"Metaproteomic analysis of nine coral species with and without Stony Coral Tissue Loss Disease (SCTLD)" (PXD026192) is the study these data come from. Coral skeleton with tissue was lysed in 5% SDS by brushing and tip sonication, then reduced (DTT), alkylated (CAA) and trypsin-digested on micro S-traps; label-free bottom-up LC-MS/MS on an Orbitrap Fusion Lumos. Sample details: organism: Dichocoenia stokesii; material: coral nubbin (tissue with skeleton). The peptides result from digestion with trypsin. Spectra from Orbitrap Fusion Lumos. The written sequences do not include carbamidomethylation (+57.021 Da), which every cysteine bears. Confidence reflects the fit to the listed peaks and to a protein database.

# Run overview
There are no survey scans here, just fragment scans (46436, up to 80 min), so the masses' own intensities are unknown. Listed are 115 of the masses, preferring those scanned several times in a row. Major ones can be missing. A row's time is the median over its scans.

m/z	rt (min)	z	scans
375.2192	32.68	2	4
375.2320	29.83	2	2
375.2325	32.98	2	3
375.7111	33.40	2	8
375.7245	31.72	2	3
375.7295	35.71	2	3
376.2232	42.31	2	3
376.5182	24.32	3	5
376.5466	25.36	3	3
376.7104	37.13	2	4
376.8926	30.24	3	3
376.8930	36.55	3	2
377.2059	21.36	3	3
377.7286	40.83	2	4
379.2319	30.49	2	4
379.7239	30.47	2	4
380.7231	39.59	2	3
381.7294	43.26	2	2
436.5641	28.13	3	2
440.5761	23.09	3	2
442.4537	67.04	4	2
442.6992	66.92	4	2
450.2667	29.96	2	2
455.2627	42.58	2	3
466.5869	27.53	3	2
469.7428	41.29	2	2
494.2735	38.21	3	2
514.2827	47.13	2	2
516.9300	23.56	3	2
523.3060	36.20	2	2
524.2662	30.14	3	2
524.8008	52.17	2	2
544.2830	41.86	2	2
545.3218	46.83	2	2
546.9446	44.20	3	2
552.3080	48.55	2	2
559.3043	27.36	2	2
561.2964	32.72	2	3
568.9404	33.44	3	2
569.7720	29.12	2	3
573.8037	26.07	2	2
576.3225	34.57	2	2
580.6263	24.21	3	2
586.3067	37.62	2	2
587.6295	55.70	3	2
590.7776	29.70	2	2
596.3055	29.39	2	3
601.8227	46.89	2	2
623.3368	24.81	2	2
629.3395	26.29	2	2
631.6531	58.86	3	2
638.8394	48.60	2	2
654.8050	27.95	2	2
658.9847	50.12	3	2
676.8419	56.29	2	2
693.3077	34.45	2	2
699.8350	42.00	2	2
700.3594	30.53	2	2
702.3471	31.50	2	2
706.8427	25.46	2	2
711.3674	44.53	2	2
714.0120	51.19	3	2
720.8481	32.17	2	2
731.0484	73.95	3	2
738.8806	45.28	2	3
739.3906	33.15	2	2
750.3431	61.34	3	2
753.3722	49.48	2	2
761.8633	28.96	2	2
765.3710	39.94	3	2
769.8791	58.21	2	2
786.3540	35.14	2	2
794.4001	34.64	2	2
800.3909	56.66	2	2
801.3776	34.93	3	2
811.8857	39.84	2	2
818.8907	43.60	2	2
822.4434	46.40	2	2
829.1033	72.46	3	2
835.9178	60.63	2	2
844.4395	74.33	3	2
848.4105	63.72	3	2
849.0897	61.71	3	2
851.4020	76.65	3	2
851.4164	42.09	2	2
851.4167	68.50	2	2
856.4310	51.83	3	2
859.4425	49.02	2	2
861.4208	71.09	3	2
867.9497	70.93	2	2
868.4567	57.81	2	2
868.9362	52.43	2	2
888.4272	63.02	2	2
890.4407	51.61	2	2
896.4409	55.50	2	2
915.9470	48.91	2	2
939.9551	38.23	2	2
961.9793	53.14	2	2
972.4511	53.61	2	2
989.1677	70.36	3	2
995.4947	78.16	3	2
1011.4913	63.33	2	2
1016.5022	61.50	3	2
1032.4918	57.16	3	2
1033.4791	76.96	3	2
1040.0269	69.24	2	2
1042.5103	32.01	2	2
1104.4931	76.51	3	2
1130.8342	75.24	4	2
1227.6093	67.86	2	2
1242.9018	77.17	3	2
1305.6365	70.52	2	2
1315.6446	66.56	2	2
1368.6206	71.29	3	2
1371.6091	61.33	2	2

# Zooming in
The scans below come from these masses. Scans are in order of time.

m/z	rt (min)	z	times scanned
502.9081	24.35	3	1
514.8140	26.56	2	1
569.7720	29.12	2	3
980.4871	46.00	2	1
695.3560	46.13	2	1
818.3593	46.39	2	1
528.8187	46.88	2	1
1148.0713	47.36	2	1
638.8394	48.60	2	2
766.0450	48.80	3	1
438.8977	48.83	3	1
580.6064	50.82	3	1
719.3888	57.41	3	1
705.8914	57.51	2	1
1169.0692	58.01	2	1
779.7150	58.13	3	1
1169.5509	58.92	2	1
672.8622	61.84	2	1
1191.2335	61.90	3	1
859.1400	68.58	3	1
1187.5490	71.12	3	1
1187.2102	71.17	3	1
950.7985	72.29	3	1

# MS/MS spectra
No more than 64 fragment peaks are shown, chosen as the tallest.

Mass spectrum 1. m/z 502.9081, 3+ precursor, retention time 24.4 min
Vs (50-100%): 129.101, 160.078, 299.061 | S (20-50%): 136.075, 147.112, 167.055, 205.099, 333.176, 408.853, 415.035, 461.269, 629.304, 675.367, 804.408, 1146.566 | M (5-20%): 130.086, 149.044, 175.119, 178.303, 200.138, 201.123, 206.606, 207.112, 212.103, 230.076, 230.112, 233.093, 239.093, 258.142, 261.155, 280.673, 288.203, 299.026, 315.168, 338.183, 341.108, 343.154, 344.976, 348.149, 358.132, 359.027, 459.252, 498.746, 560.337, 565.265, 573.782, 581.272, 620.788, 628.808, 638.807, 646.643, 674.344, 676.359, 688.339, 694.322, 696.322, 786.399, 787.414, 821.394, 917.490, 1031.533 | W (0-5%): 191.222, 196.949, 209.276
Fragment ions: 129.101 -> y1-H2O | 804.408 -> y7 | 333.176 -> y3 | 629.304 -> y11-NH3++ | 205.099 -> a2 | 675.367 -> y6 | 147.112 -> y1 | 461.269 -> y4 | 1146.566 -> y10 | 628.808 -> y11-H2O++ | 917.490 -> y8 | 560.337 -> y5 | 1031.533 -> y9 | 233.093 -> b2 | 130.086 -> y1-NH3 | 338.183 -> y6++ | 280.673 -> y5++ | 688.339 -> y12++ | 786.399 -> y7-H2O | 230.112 -> int TQ | 573.782 -> y10++ | 565.265 -> y10-NH3++ | 230.076 -> int DN | 212.103 -> int TQ-H2O | 459.252 -> y8++ | 258.142 -> y2-H2O | 358.132 -> int QDN | 315.168 -> y3-H2O
ID: MTQDNLEDVKGEK
Certainty: 99%

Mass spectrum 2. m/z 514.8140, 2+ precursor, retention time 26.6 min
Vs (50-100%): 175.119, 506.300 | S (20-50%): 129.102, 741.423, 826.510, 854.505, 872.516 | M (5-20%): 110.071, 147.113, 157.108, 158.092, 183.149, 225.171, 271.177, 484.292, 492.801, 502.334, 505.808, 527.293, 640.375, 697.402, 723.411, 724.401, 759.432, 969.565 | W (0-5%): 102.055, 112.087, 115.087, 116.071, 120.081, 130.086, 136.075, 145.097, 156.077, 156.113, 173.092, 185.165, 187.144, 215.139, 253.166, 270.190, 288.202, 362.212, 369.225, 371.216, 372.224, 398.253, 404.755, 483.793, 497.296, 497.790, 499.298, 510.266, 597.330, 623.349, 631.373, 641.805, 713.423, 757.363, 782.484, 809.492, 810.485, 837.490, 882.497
Fragment ions: 506.300 -> p-NH3++ | 175.119 -> y1 | 741.423 -> b6 | 872.516 -> y7 | 826.510 -> a7 | 854.505 -> b7 | 759.432 -> y6 | 527.293 -> b4 | 502.334 -> y4 | 640.375 -> b5 | 723.411 -> b6-H2O | 505.808 -> p-H2O++ | 158.092 -> y1-NH3 | 724.401 -> b6-NH3 | 271.177 -> y2-NH3 | 157.108 -> y1-H2O | 112.087 -> imm(R-NH3) | 371.216 -> b6++ | 499.298 -> a4 | 631.373 -> y5 | 102.055 -> imm(E) | 288.202 -> y2 | 713.423 -> a6 | 253.166 -> b2-NH3 | 372.224 -> y3-NH3 | 398.253 -> b3 | 362.212 -> b6-H2O++ | 623.349 -> b5-NH3 | 510.266 -> b4-NH3 | 187.144 -> int LT-CO | 215.139 -> int LT | 270.190 -> b2 | 837.490 -> b7-NH3
ID: RIQELTIR
Certainty: 99%

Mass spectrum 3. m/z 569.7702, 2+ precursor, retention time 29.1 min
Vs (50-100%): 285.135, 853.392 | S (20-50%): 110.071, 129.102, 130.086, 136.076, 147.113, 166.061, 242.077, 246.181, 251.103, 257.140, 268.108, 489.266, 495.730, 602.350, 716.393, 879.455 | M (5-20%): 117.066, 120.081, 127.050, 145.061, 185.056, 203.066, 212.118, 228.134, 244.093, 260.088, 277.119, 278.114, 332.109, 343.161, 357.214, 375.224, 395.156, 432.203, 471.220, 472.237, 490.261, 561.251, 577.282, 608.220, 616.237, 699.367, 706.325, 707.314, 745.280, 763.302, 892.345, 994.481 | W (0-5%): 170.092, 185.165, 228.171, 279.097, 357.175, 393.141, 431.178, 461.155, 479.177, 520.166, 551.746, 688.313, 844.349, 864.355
Fragment ions: 716.393 -> y6 | 147.113 -> y1 | 246.181 -> y2 | 136.076 -> imm(Y) | 879.455 -> y7 | 602.350 -> y5 | 129.102 -> y1-H2O | 242.077 -> b3-H2O | 130.086 -> y1-NH3 | 489.266 -> y4 | 251.103 -> int DY-CO | 994.481 -> y8 | 357.214 -> y3-H2O | 145.061 -> b2 | 127.050 -> b2-H2O | 260.088 -> b3 | 375.224 -> y3 | 117.066 -> a2 | 244.093 -> int NE | 699.367 -> y6-NH3 | 471.220 -> int NLNE | 228.134 -> int NL | 185.056 -> int SD-H2O | 343.161 -> int NEV | 278.114 -> int YN | 203.066 -> int SD | 472.237 -> y4-NH3 | 279.097 -> int DY | 357.175 -> int LNE | 520.166 -> b5-NH3 | 393.141 -> int DYN | 228.171 -> y2-H2O
ID: GSDYNLNEVK
Certainty: 99%

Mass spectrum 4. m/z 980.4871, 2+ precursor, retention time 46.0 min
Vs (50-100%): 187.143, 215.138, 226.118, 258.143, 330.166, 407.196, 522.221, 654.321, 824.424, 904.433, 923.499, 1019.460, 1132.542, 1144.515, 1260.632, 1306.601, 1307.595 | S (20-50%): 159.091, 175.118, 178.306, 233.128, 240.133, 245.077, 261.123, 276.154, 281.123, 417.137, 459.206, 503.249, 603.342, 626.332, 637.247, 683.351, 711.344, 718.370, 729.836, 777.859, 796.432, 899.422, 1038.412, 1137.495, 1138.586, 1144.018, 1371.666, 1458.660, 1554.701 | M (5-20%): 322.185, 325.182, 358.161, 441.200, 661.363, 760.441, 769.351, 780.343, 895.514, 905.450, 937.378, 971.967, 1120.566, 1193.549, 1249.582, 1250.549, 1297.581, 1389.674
Fragment ions: 187.143 -> a2 | 215.138 -> b2 | 1019.460 -> y9 | 1132.542 -> y10 | 330.166 -> b3 | 904.433 -> y8 | 175.118 -> y1 | 459.206 -> b4 | 603.342 -> y5 | 718.370 -> y6 | 971.967 -> p-NH3++ | 441.200 -> b4-H2O | 358.161 -> int LDE
ID: TLDEIQQLDADDESLVR
Certainty: 90%

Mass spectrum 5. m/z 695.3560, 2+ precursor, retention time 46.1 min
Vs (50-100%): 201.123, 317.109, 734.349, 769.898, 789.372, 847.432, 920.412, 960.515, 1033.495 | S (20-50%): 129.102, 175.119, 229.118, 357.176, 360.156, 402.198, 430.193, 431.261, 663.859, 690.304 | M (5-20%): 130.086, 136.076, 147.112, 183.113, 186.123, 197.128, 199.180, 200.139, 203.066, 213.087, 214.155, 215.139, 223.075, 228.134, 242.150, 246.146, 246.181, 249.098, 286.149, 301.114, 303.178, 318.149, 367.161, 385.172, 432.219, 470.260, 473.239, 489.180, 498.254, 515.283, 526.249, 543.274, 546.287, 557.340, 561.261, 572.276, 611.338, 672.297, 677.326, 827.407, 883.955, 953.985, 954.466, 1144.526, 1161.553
Fragment ions: 734.349 -> y7 | 960.515 -> y9 | 847.432 -> y8 | 317.109 -> b3 | 431.261 -> y4 | 430.193 -> b4 | 402.198 -> a4 | 129.102 -> y1-H2O | 203.066 -> b2 | 147.112 -> y1 | 546.287 -> y5 | 677.326 -> y6 | 543.274 -> b5 | 526.249 -> b5-NH3 | 515.283 -> a5 | 1144.526 -> b11 | 246.181 -> y2 | 130.086 -> y1-NH3 | 301.114 -> int DGQ
ID: SDNILLGMDGQVK
Certainty: 99%

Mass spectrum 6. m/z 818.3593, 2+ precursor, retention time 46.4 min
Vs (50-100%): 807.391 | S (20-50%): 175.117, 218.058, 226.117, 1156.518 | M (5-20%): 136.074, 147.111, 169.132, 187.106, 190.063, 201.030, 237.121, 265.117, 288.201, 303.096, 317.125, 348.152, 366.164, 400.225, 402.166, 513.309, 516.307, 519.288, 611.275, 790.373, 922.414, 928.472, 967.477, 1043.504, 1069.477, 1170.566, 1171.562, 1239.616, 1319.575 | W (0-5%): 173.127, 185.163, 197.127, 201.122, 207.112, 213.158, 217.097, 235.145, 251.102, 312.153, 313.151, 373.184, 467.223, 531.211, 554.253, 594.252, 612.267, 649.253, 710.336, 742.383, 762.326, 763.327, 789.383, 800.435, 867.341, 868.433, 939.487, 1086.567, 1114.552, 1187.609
Fragment ions: 807.391 -> y7 | 218.058 -> b2 | 1156.518 -> y10 | 175.117 -> y1 | 1319.575 -> y11 | 136.074 -> imm(Y) | 317.125 -> b3 | 1069.477 -> y9 | 922.414 -> y8 | 611.275 -> y5 | 790.373 -> y7-NH3 | 169.132 -> int PV-CO | 190.063 -> a2 | 197.127 -> int PV | 312.153 -> int DPV | 251.102 -> int YS | 594.252 -> y5-NH3 | 554.253 -> y4 | 710.336 -> y6 | 789.383 -> y7-H2O | 467.223 -> y3
ID: GCVYSFDPVGSYER
Certainty: 99%

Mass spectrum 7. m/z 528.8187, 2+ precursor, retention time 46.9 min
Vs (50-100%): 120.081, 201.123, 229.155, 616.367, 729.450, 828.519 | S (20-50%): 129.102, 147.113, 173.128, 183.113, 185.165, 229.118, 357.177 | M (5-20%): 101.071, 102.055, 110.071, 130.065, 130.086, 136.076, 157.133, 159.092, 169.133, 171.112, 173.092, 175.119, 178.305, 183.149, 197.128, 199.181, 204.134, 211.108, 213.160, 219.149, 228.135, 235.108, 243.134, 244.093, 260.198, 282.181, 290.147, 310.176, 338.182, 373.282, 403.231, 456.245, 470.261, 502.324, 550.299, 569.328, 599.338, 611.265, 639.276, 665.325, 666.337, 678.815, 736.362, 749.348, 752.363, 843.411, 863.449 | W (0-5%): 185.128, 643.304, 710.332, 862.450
Fragment ions: 201.123 -> a2 | 729.450 -> y7 | 616.367 -> y6 | 828.519 -> y8 | 129.102 -> y1-H2O | 357.177 -> int GTPT | 229.118 -> b2 | 147.113 -> y1 | 260.198 -> y2 | 211.108 -> b2-H2O | 102.055 -> a1 | 310.176 -> b3-H2O | 599.338 -> b6 | 130.086 -> y1-NH3
ID: EVVIGTPTLK
Certainty: 95%

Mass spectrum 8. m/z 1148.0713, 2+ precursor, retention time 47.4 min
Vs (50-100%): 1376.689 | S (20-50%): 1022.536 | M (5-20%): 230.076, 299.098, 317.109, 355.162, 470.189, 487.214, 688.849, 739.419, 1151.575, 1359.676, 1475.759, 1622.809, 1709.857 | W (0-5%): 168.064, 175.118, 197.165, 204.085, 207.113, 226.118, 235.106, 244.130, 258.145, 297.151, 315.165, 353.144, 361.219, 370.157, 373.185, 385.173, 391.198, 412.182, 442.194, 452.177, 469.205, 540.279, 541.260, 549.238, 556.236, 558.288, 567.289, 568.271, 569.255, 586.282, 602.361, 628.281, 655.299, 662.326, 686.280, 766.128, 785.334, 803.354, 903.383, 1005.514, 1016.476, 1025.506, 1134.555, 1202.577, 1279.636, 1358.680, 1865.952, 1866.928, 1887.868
Fragment ions: 1376.689 -> y12 | 1022.536 -> y9 | 1709.857 -> y15 | 1475.759 -> y13 | 739.419 -> y6 | 299.098 -> b3-H2O | 230.076 -> b2 | 355.162 -> int PQE | 1151.575 -> y10 | 487.214 -> b5 | 317.109 -> b3 | 688.849 -> y12++ | 470.189 -> b5-NH3 | 1005.514 -> y9-NH3 | 1865.952 -> y17 | 569.255 -> b6-NH3 | 412.182 -> b4-H2O | 175.118 -> y1 | 361.219 -> y3 | 1358.680 -> y12-H2O | 1279.636 -> y11 | 655.299 -> b7-H2O | 586.282 -> b6 | 662.326 -> int PGEHQI | 258.145 -> int SLG | 226.118 -> int PQ | 602.361 -> y5 | 568.271 -> b6-H2O | 235.106 -> int SF | 803.354 -> b8-NH3 | 469.205 -> b5-H2O | 558.288 -> a6 | 549.238 -> int PGEHQ | 391.198 -> int GVSF | 1134.555 -> y10-NH3 | 207.113 -> int SF-CO | 244.130 -> int GVS | 315.165 -> int NSL | 567.289 -> y10-H2O++
ID: DNSLGVSFVPQEPGEHQISVR
Certainty: 99%

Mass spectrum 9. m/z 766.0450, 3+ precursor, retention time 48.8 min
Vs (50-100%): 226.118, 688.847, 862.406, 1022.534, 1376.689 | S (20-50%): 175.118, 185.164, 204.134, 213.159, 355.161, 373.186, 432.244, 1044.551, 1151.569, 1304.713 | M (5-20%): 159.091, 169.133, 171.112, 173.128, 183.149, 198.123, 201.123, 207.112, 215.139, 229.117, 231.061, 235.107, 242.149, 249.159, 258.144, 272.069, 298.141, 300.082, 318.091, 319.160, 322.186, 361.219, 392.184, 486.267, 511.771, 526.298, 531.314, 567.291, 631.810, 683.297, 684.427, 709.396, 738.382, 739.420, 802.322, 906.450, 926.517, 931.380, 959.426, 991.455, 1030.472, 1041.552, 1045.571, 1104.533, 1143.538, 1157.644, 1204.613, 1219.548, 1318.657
Compared with scan 8, the neutral mass is about 0.99 Da heavier. The peaks in common include scan 8's y1, y3, y6, y9, y10, y12 and y12++. Moved by the same mass: that scan's b2 to 231.061, b3 to 318.091.
Fragment ions: 1022.534 -> y9 | 1376.689 -> y12 | 688.847 -> y12++ | 355.161 -> int PQE | 1151.569 -> y10 | 175.118 -> y1 | 300.082 -> b3-H2O | 318.091 -> b3 | 361.219 -> y3 | 567.291 -> y10-H2O++ | 511.771 -> y9++ | 739.420 -> y6 | 231.061 -> b2 | 258.144 -> int SLG | 738.382 -> y13++ | 631.810 -> y11-NH3++
ID: DN[Deamidated]SLGVSFVPQEPGEHQISVR
Certainty: 90%

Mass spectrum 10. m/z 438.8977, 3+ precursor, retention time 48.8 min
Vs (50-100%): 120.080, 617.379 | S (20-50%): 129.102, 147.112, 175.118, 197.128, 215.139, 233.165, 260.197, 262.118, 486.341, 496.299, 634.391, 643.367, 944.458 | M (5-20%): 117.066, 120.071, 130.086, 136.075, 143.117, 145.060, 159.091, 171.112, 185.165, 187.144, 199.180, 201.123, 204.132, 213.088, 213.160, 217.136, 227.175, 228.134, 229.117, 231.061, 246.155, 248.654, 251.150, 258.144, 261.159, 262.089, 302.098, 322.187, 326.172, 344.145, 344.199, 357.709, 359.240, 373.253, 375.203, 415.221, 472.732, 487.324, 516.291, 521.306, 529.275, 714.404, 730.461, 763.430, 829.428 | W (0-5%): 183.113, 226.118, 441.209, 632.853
Fragment ions: 120.080 -> imm(F) | 944.458 -> y8 | 496.299 -> y4 | 175.118 -> y1 | 643.367 -> y5 | 714.404 -> y6 | 829.428 -> y7 | 359.240 -> y3 | 248.654 -> y4++ | 472.732 -> y8++ | 258.144 -> b3 | 246.155 -> y2 | 344.145 -> int IDD | 145.060 -> b2 | 117.066 -> a2 | 529.275 -> y9++ | 415.221 -> y7++ | 322.187 -> y5++ | 302.098 -> int DDA | 357.709 -> y6++
ID: SGLIDDAFHLAR
Certainty: 99%

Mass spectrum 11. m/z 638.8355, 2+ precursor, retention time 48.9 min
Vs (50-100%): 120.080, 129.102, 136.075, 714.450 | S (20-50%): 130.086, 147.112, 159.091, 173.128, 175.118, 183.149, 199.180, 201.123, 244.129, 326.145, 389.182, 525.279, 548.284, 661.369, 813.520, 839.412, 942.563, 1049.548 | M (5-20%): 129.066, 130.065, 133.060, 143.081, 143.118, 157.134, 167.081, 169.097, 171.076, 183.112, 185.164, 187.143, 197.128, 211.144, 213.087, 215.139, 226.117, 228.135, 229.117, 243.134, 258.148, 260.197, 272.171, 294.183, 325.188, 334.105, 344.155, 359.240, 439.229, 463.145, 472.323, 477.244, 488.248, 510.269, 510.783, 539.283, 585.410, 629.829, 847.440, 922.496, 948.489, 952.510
Fragment ions: 714.450 -> y6 | 175.118 -> y1 | 813.520 -> y7 | 942.563 -> y8 | 585.410 -> y5 | 359.240 -> y3 | 629.829 -> p-NH3++ | 334.105 -> b3 | 472.323 -> y4 | 463.145 -> b4
ID: ADM[Oxidation]EVELLALR picked at isotope +1
Certainty: 99%

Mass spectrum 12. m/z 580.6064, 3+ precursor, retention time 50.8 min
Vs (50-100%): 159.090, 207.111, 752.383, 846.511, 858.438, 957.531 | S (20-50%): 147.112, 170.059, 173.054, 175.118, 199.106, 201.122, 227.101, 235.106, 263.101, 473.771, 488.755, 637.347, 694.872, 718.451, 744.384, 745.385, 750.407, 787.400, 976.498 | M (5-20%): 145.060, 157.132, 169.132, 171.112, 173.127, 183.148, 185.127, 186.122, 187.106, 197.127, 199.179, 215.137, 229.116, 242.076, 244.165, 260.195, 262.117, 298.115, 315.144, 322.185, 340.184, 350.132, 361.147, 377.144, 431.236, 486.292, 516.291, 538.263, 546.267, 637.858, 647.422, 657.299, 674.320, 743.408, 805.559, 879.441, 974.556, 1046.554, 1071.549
Fragment ions: 858.438 -> y7 | 787.400 -> y6 | 173.054 -> b2 | 147.112 -> y1 | 1071.549 -> y9 | 350.132 -> int DSF | 674.320 -> y5 | 377.144 -> int DFN | 546.267 -> y4 | 431.236 -> y3 | 657.299 -> y5-NH3 | 145.060 -> a2 | 242.076 -> b3-H2O
ID: GDSFDFNVALQDHFK
Certainty: 99%

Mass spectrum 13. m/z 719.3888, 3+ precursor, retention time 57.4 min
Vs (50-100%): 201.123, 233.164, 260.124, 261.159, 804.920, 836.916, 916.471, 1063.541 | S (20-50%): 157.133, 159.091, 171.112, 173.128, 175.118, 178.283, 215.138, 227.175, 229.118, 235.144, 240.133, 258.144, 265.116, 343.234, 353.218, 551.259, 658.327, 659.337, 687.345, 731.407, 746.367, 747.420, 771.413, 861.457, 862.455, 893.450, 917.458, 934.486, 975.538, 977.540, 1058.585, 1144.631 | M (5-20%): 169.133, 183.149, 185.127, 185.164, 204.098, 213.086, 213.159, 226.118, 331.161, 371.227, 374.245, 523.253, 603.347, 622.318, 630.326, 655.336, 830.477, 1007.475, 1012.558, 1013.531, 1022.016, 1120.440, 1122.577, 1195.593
Fragment ions: 804.920 -> y16-CH4SO++ | 836.916 -> y16++ | 175.118 -> y1 | 862.455 -> y8 | 893.450 -> y17++ | 258.144 -> b3 | 240.133 -> b3-H2O | 1058.585 -> y10-CH4SO | 171.112 -> b2 | 975.538 -> y9 | 861.457 -> y17-CH4SO++ | 687.345 -> y13++ | 353.218 -> b4-H2O | 343.234 -> a4 | 1122.577 -> y10 | 371.227 -> b4 | 630.326 -> y11++ | 1022.016 -> y20++
ID: IGSLIGLEGGHM[Oxidation]IDSSLATLR
Certainty: 90%

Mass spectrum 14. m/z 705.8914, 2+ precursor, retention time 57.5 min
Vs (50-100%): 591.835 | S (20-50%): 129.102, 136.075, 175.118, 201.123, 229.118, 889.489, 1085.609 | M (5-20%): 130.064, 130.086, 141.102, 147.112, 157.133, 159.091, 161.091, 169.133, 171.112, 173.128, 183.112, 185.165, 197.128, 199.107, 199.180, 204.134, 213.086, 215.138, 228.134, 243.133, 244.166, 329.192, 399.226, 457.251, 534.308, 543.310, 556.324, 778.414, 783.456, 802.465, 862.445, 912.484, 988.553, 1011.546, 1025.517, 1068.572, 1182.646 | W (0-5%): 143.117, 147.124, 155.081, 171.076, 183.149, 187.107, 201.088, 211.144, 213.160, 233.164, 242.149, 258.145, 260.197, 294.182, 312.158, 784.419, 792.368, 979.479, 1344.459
Fragment ions: 201.123 -> a2 | 175.118 -> y1 | 229.118 -> b2 | 1068.572 -> y10 | 912.484 -> y8 | 329.192 -> y3 | 783.456 -> y7 | 399.226 -> b4 | 556.324 -> y5 | 457.251 -> y4 | 1011.546 -> y9
ID: DLLGVENLVQPGR picked at isotope +1
Certainty: 99%

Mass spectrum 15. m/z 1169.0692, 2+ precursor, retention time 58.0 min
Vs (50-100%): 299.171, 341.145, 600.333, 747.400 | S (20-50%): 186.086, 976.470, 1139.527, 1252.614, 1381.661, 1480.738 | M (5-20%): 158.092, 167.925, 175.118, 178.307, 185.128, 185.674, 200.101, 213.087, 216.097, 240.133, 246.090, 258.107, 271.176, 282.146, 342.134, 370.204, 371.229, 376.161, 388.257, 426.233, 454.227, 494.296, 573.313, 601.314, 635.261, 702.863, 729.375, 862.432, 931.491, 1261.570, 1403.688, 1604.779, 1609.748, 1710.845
Fragment ions: 600.333 -> y5 | 299.171 -> b3 | 747.400 -> y6 | 341.145 -> int PDQ | 186.086 -> b2 | 976.470 -> y8 | 1139.527 -> y9 | 1252.614 -> y10 | 1480.738 -> y12 | 1381.661 -> y11 | 158.092 -> a2 | 862.432 -> y7 | 370.204 -> b4 | 282.146 -> b3-NH3 | 388.257 -> y3 | 1710.845 -> y14 | 454.227 -> int PDQI | 258.107 -> int QE | 213.087 -> int PD | 271.176 -> a3 | 200.101 -> int AQ | 371.229 -> y3-NH3 | 1609.748 -> y13 | 185.128 -> int AL
ID: NALAQETEVELYNDFPDQIK
Certainty: 99%

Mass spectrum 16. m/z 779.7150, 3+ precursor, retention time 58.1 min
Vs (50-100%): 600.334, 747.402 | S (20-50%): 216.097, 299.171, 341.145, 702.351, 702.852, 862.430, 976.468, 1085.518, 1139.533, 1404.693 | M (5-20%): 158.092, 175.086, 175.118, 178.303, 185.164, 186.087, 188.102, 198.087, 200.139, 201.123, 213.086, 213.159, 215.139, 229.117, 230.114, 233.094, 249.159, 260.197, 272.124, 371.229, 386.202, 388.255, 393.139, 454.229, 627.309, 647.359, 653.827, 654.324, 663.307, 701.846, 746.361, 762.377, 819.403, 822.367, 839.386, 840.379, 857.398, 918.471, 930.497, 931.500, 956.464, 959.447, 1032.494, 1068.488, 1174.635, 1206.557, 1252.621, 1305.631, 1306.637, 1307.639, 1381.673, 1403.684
The same neutral mass as scan 15, in a different charge state and at about the same time. Shared peaks include scan 15's y3, y5, y6, y7, y8, y9, y10 and y11.
Fragment ions: 600.334 -> y5 | 747.402 -> y6 | 341.145 -> int PDQ | 976.468 -> y8 | 299.171 -> b3 | 1139.533 -> y9 | 862.430 -> y7 | 1085.518 -> b10 | 857.398 -> b8 | 186.087 -> b2 | 158.092 -> a2 | 454.229 -> int PDQI | 627.309 -> b6 | 839.386 -> b8-H2O | 229.117 -> int EV | 213.086 -> int PD | 959.447 -> y8-NH3 | 956.464 -> b9 | 201.123 -> int EV-CO | 840.379 -> b8-NH3 | 371.229 -> y3-NH3 | 393.139 -> int YND | 388.255 -> y3 | 1381.673 -> y11 | 1252.621 -> y10 | 260.197 -> y2 | 1068.488 -> b10-NH3
ID: NALAQETEVELYNDFPDQIK
Certainty: 99%

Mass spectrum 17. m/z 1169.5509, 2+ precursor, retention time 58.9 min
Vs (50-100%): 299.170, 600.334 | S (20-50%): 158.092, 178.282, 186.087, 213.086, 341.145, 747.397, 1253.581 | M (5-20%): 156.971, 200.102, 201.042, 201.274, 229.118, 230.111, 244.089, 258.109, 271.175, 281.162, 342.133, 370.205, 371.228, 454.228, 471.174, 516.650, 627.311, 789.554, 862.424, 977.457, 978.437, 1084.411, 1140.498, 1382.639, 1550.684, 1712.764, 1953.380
Compared with scan 15, the neutral mass is about 0.96 Da heavier. Shared peaks include scan 15's b2, b3, b4, y5, y6 and y7. Moved by the same mass: that scan's y10 to 1253.581, y11 to 1382.639.
Fragment ions: 600.334 -> y5 | 299.170 -> b3 | 747.397 -> y6 | 341.145 -> int PDQ | 186.087 -> b2 | 1253.581 -> y10 | 213.086 -> int PD | 158.092 -> a2 | 862.424 -> y7 | 977.457 -> y8 | 1382.639 -> y11 | 371.228 -> y3-NH3 | 370.205 -> b4 | 229.118 -> int EV | 200.102 -> int AQ | 281.162 -> b3-H2O | 454.228 -> int PDQI | 271.175 -> a3 | 244.089 -> int DQ | 627.311 -> b6 | 230.111 -> int QE-CO | 258.109 -> int QE
ID: NALAQETEVELYN[Deamidated]DFPDQIK
Certainty: 90%

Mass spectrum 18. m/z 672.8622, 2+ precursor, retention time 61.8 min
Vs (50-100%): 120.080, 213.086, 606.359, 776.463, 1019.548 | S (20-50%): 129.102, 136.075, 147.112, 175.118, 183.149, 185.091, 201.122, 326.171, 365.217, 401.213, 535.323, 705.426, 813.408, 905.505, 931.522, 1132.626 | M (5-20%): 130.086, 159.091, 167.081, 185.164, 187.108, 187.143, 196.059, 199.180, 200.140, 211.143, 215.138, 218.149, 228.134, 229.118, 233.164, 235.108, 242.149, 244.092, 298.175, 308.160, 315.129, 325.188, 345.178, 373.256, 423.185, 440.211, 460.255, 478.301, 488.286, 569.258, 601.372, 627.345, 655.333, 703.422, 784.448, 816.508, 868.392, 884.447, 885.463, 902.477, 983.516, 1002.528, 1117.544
Fragment ions: 1019.548 -> y10 | 213.086 -> b2 | 120.080 -> imm(F) | 606.359 -> y6 | 776.463 -> y8 | 185.091 -> a2 | 183.149 -> int PI-CO | 129.102 -> y1-H2O | 535.323 -> y5 | 705.426 -> y7 | 326.171 -> b3 | 905.505 -> y9 | 365.217 -> y3 | 147.112 -> y1 | 201.122 -> y2-NH3 | 1132.626 -> y11 | 218.149 -> y2 | 1002.528 -> y10-NH3 | 211.143 -> int PI | 440.211 -> b4 | 315.129 -> int NEA | 569.258 -> b5 | 130.086 -> y1-NH3 | 244.092 -> int NE | 308.160 -> b3-H2O | 242.149 -> int AVA | 228.134 -> int IN | 200.140 -> y2-H2O | 325.188 -> int PIN | 298.175 -> a3 | 478.301 -> y4 | 423.185 -> b4-NH3
ID: DPINEAVAGLFAK
Certainty: 99%
Another precursor seems to contribute: RLEDLADAVVNDFAYM[Oxidation]R, charge 3, m/z 672.00; its peaks: 175.118 -> y1 | 627.345 -> b5 | 813.408 -> b7 | 884.447 -> b8 | 983.516 -> b9

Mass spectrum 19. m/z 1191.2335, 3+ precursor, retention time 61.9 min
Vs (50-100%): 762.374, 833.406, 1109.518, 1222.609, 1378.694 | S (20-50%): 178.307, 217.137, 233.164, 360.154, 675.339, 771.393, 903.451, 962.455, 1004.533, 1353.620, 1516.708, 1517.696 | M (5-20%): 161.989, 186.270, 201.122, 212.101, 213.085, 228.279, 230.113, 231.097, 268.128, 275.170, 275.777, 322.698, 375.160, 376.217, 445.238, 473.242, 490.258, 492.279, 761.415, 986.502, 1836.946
Fragment ions: -
ID: none found

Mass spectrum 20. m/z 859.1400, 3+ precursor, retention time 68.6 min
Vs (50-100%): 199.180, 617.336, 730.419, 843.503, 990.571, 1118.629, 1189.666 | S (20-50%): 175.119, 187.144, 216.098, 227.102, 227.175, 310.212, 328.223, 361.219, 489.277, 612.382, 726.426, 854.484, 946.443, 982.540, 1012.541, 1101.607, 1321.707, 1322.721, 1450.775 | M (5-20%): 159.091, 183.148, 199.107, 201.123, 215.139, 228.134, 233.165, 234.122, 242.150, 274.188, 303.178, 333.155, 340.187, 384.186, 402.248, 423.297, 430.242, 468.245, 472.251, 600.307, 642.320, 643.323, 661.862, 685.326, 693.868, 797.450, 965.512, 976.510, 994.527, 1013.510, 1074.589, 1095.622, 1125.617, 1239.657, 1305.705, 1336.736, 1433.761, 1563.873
Fragment ions: 730.419 -> y6 | 990.571 -> y8 | 843.503 -> y7 | 1118.629 -> y9 | 617.336 -> y5 | 1189.666 -> y10 | 199.180 -> a2 | 227.175 -> b2 | 175.119 -> y1 | 1450.775 -> y12 | 489.277 -> y4 | 328.223 -> b3 | 310.212 -> b3-H2O | 361.219 -> y3 | 1012.541 -> b10 | 1101.607 -> y9-NH3 | 187.144 -> int IT-CO | 242.150 -> int QI | 1336.736 -> y11 | 1125.617 -> b11 | 215.139 -> int IT | 994.527 -> b10-H2O | 228.134 -> int IN | 333.155 -> int NFA | 600.307 -> y5-NH3 | 274.188 -> y2 | 797.450 -> b8 | 1433.761 -> y12-NH3 | 1563.873 -> y13 | 1239.657 -> b12 | 423.297 -> b4-H2O | 472.251 -> y4-NH3
ID: IITIGGNQSQINFAQFLLQQSVR
Certainty: 99%
Another precursor seems to contribute: SGALSVEEFMSLPELQQNPLVQR, charge 3, m/z 858.11; its peaks: 216.098 -> b3 | 303.178 -> y2 | 402.248 -> y3 | 612.382 -> y5 | 726.426 -> y6 | 854.484 -> y7 | 982.540 -> y8 | 1095.622 -> y9

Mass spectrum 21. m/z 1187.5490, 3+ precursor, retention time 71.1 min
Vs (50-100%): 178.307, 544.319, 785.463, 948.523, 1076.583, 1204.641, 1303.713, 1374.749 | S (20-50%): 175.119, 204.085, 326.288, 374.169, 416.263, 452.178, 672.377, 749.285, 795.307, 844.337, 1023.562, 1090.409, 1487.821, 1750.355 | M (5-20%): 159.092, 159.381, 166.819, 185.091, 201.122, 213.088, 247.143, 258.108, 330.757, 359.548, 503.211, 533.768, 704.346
Fragment ions: 1204.641 -> y9 | 948.523 -> y7 | 1374.749 -> y11 | 1303.713 -> y10 | 544.319 -> y4 | 785.463 -> y6 | 1076.583 -> y8 | 672.377 -> y5 | 175.119 -> y1 | 416.263 -> y3 | 795.307 -> b7 | 1487.821 -> y12 | 374.169 -> int EPF | 749.285 -> int PFEEMD | 258.108 -> b3 | 503.211 -> int EPFE | 185.091 -> int PD-CO | 213.088 -> int PD | 159.092 -> imm(W)
ID: AADMYGWPDEPFEEMDSTLAVQQYIQQQIR picked at isotope +1
Certainty: 90%

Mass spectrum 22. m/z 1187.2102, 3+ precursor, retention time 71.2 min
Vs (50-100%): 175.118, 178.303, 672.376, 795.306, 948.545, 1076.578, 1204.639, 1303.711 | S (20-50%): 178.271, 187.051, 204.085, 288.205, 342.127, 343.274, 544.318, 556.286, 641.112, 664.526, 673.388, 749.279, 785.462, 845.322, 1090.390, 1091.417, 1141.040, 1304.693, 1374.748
Fragment ions: 1204.639 -> y9 | 1303.711 -> y10 | 672.376 -> y5 | 175.118 -> y1 | 795.306 -> b7 | 1076.578 -> y8 | 1374.748 -> y11 | 785.462 -> y6 | 544.318 -> y4 | 342.127 -> int PDE | 749.279 -> int PFEEMD | 288.205 -> y2
ID: AADMYGWPDEPFEEMDSTLAVQQYIQQQIR
Certainty: 90%

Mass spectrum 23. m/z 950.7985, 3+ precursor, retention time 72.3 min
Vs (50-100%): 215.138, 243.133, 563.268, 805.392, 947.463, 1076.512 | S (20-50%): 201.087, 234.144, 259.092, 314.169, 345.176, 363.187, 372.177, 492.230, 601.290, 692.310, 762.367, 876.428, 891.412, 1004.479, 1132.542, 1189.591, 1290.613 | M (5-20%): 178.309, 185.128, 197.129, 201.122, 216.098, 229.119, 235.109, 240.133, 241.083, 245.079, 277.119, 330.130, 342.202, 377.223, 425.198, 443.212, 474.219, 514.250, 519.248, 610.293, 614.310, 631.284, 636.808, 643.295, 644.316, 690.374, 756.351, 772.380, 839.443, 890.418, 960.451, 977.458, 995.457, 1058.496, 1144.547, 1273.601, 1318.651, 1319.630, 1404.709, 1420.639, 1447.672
Fragment ions: 243.133 -> b2 | 1076.512 -> y10 | 563.268 -> y5 | 215.138 -> a2 | 805.392 -> y7 | 947.463 -> y9 | 692.310 -> y6 | 876.428 -> y8 | 1189.591 -> y11 | 234.144 -> y2 | 492.230 -> y4 | 259.092 -> int EE | 314.169 -> int ALE | 345.176 -> y3-H2O | 372.177 -> int LEE | 1290.613 -> b11 | 1132.542 -> b9 | 601.290 -> b10-H2O++ | 1004.479 -> b8 | 891.412 -> b7 | 363.187 -> y3 | 201.087 -> int EA | 762.367 -> b6 | 1318.651 -> y12 | 185.128 -> int AL | 1058.496 -> y10-H2O | 636.808 -> b11-H2O++ | 277.119 -> int EF | 474.219 -> y4-H2O | 443.212 -> int ALEE | 1447.672 -> y13 | 1273.601 -> b11-NH3 | 519.248 -> b4 | 245.079 -> int DE | 241.083 -> int EE-H2O | 1144.547 -> b20++ | 610.293 -> b10++ | 330.130 -> int EAE | 772.380 -> y14-NH3++ | 216.098 -> int QS
ID: LEFEKDELQSALEEIEAALEAEESK
Certainty: 99%

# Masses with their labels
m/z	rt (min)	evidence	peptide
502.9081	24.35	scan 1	MTQDNLEDVKGEK
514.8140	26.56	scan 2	RIQELTIR
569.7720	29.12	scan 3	GSDYNLNEVK
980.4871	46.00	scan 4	TLDEIQQLDADDESLVR
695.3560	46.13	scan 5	SDNILLGMDGQVK
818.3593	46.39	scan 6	GCVYSFDPVGSYER
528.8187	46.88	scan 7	EVVIGTPTLK
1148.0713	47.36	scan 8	DNSLGVSFVPQEPGEHQISVR
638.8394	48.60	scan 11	ADM[Oxidation]EVELLALR picked at isotope +1
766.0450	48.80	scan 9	DN[Deamidated]SLGVSFVPQEPGEHQISVR
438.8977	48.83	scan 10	SGLIDDAFHLAR
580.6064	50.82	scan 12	GDSFDFNVALQDHFK
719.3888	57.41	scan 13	IGSLIGLEGGHM[Oxidation]IDSSLATLR
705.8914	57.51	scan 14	DLLGVENLVQPGR picked at isotope +1
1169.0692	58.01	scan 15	NALAQETEVELYNDFPDQIK
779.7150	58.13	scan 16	NALAQETEVELYNDFPDQIK
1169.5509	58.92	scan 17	NALAQETEVELYN[Deamidated]DFPDQIK
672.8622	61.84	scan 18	DPINEAVAGLFAK
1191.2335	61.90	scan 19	unassigned
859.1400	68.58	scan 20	IITIGGNQSQINFAQFLLQQSVR
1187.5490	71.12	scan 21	AADMYGWPDEPFEEMDSTLAVQQYIQQQIR picked at isotope +1
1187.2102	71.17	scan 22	AADMYGWPDEPFEEMDSTLAVQQYIQQQIR
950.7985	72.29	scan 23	LEFEKDELQSALEEIEAALEAEESK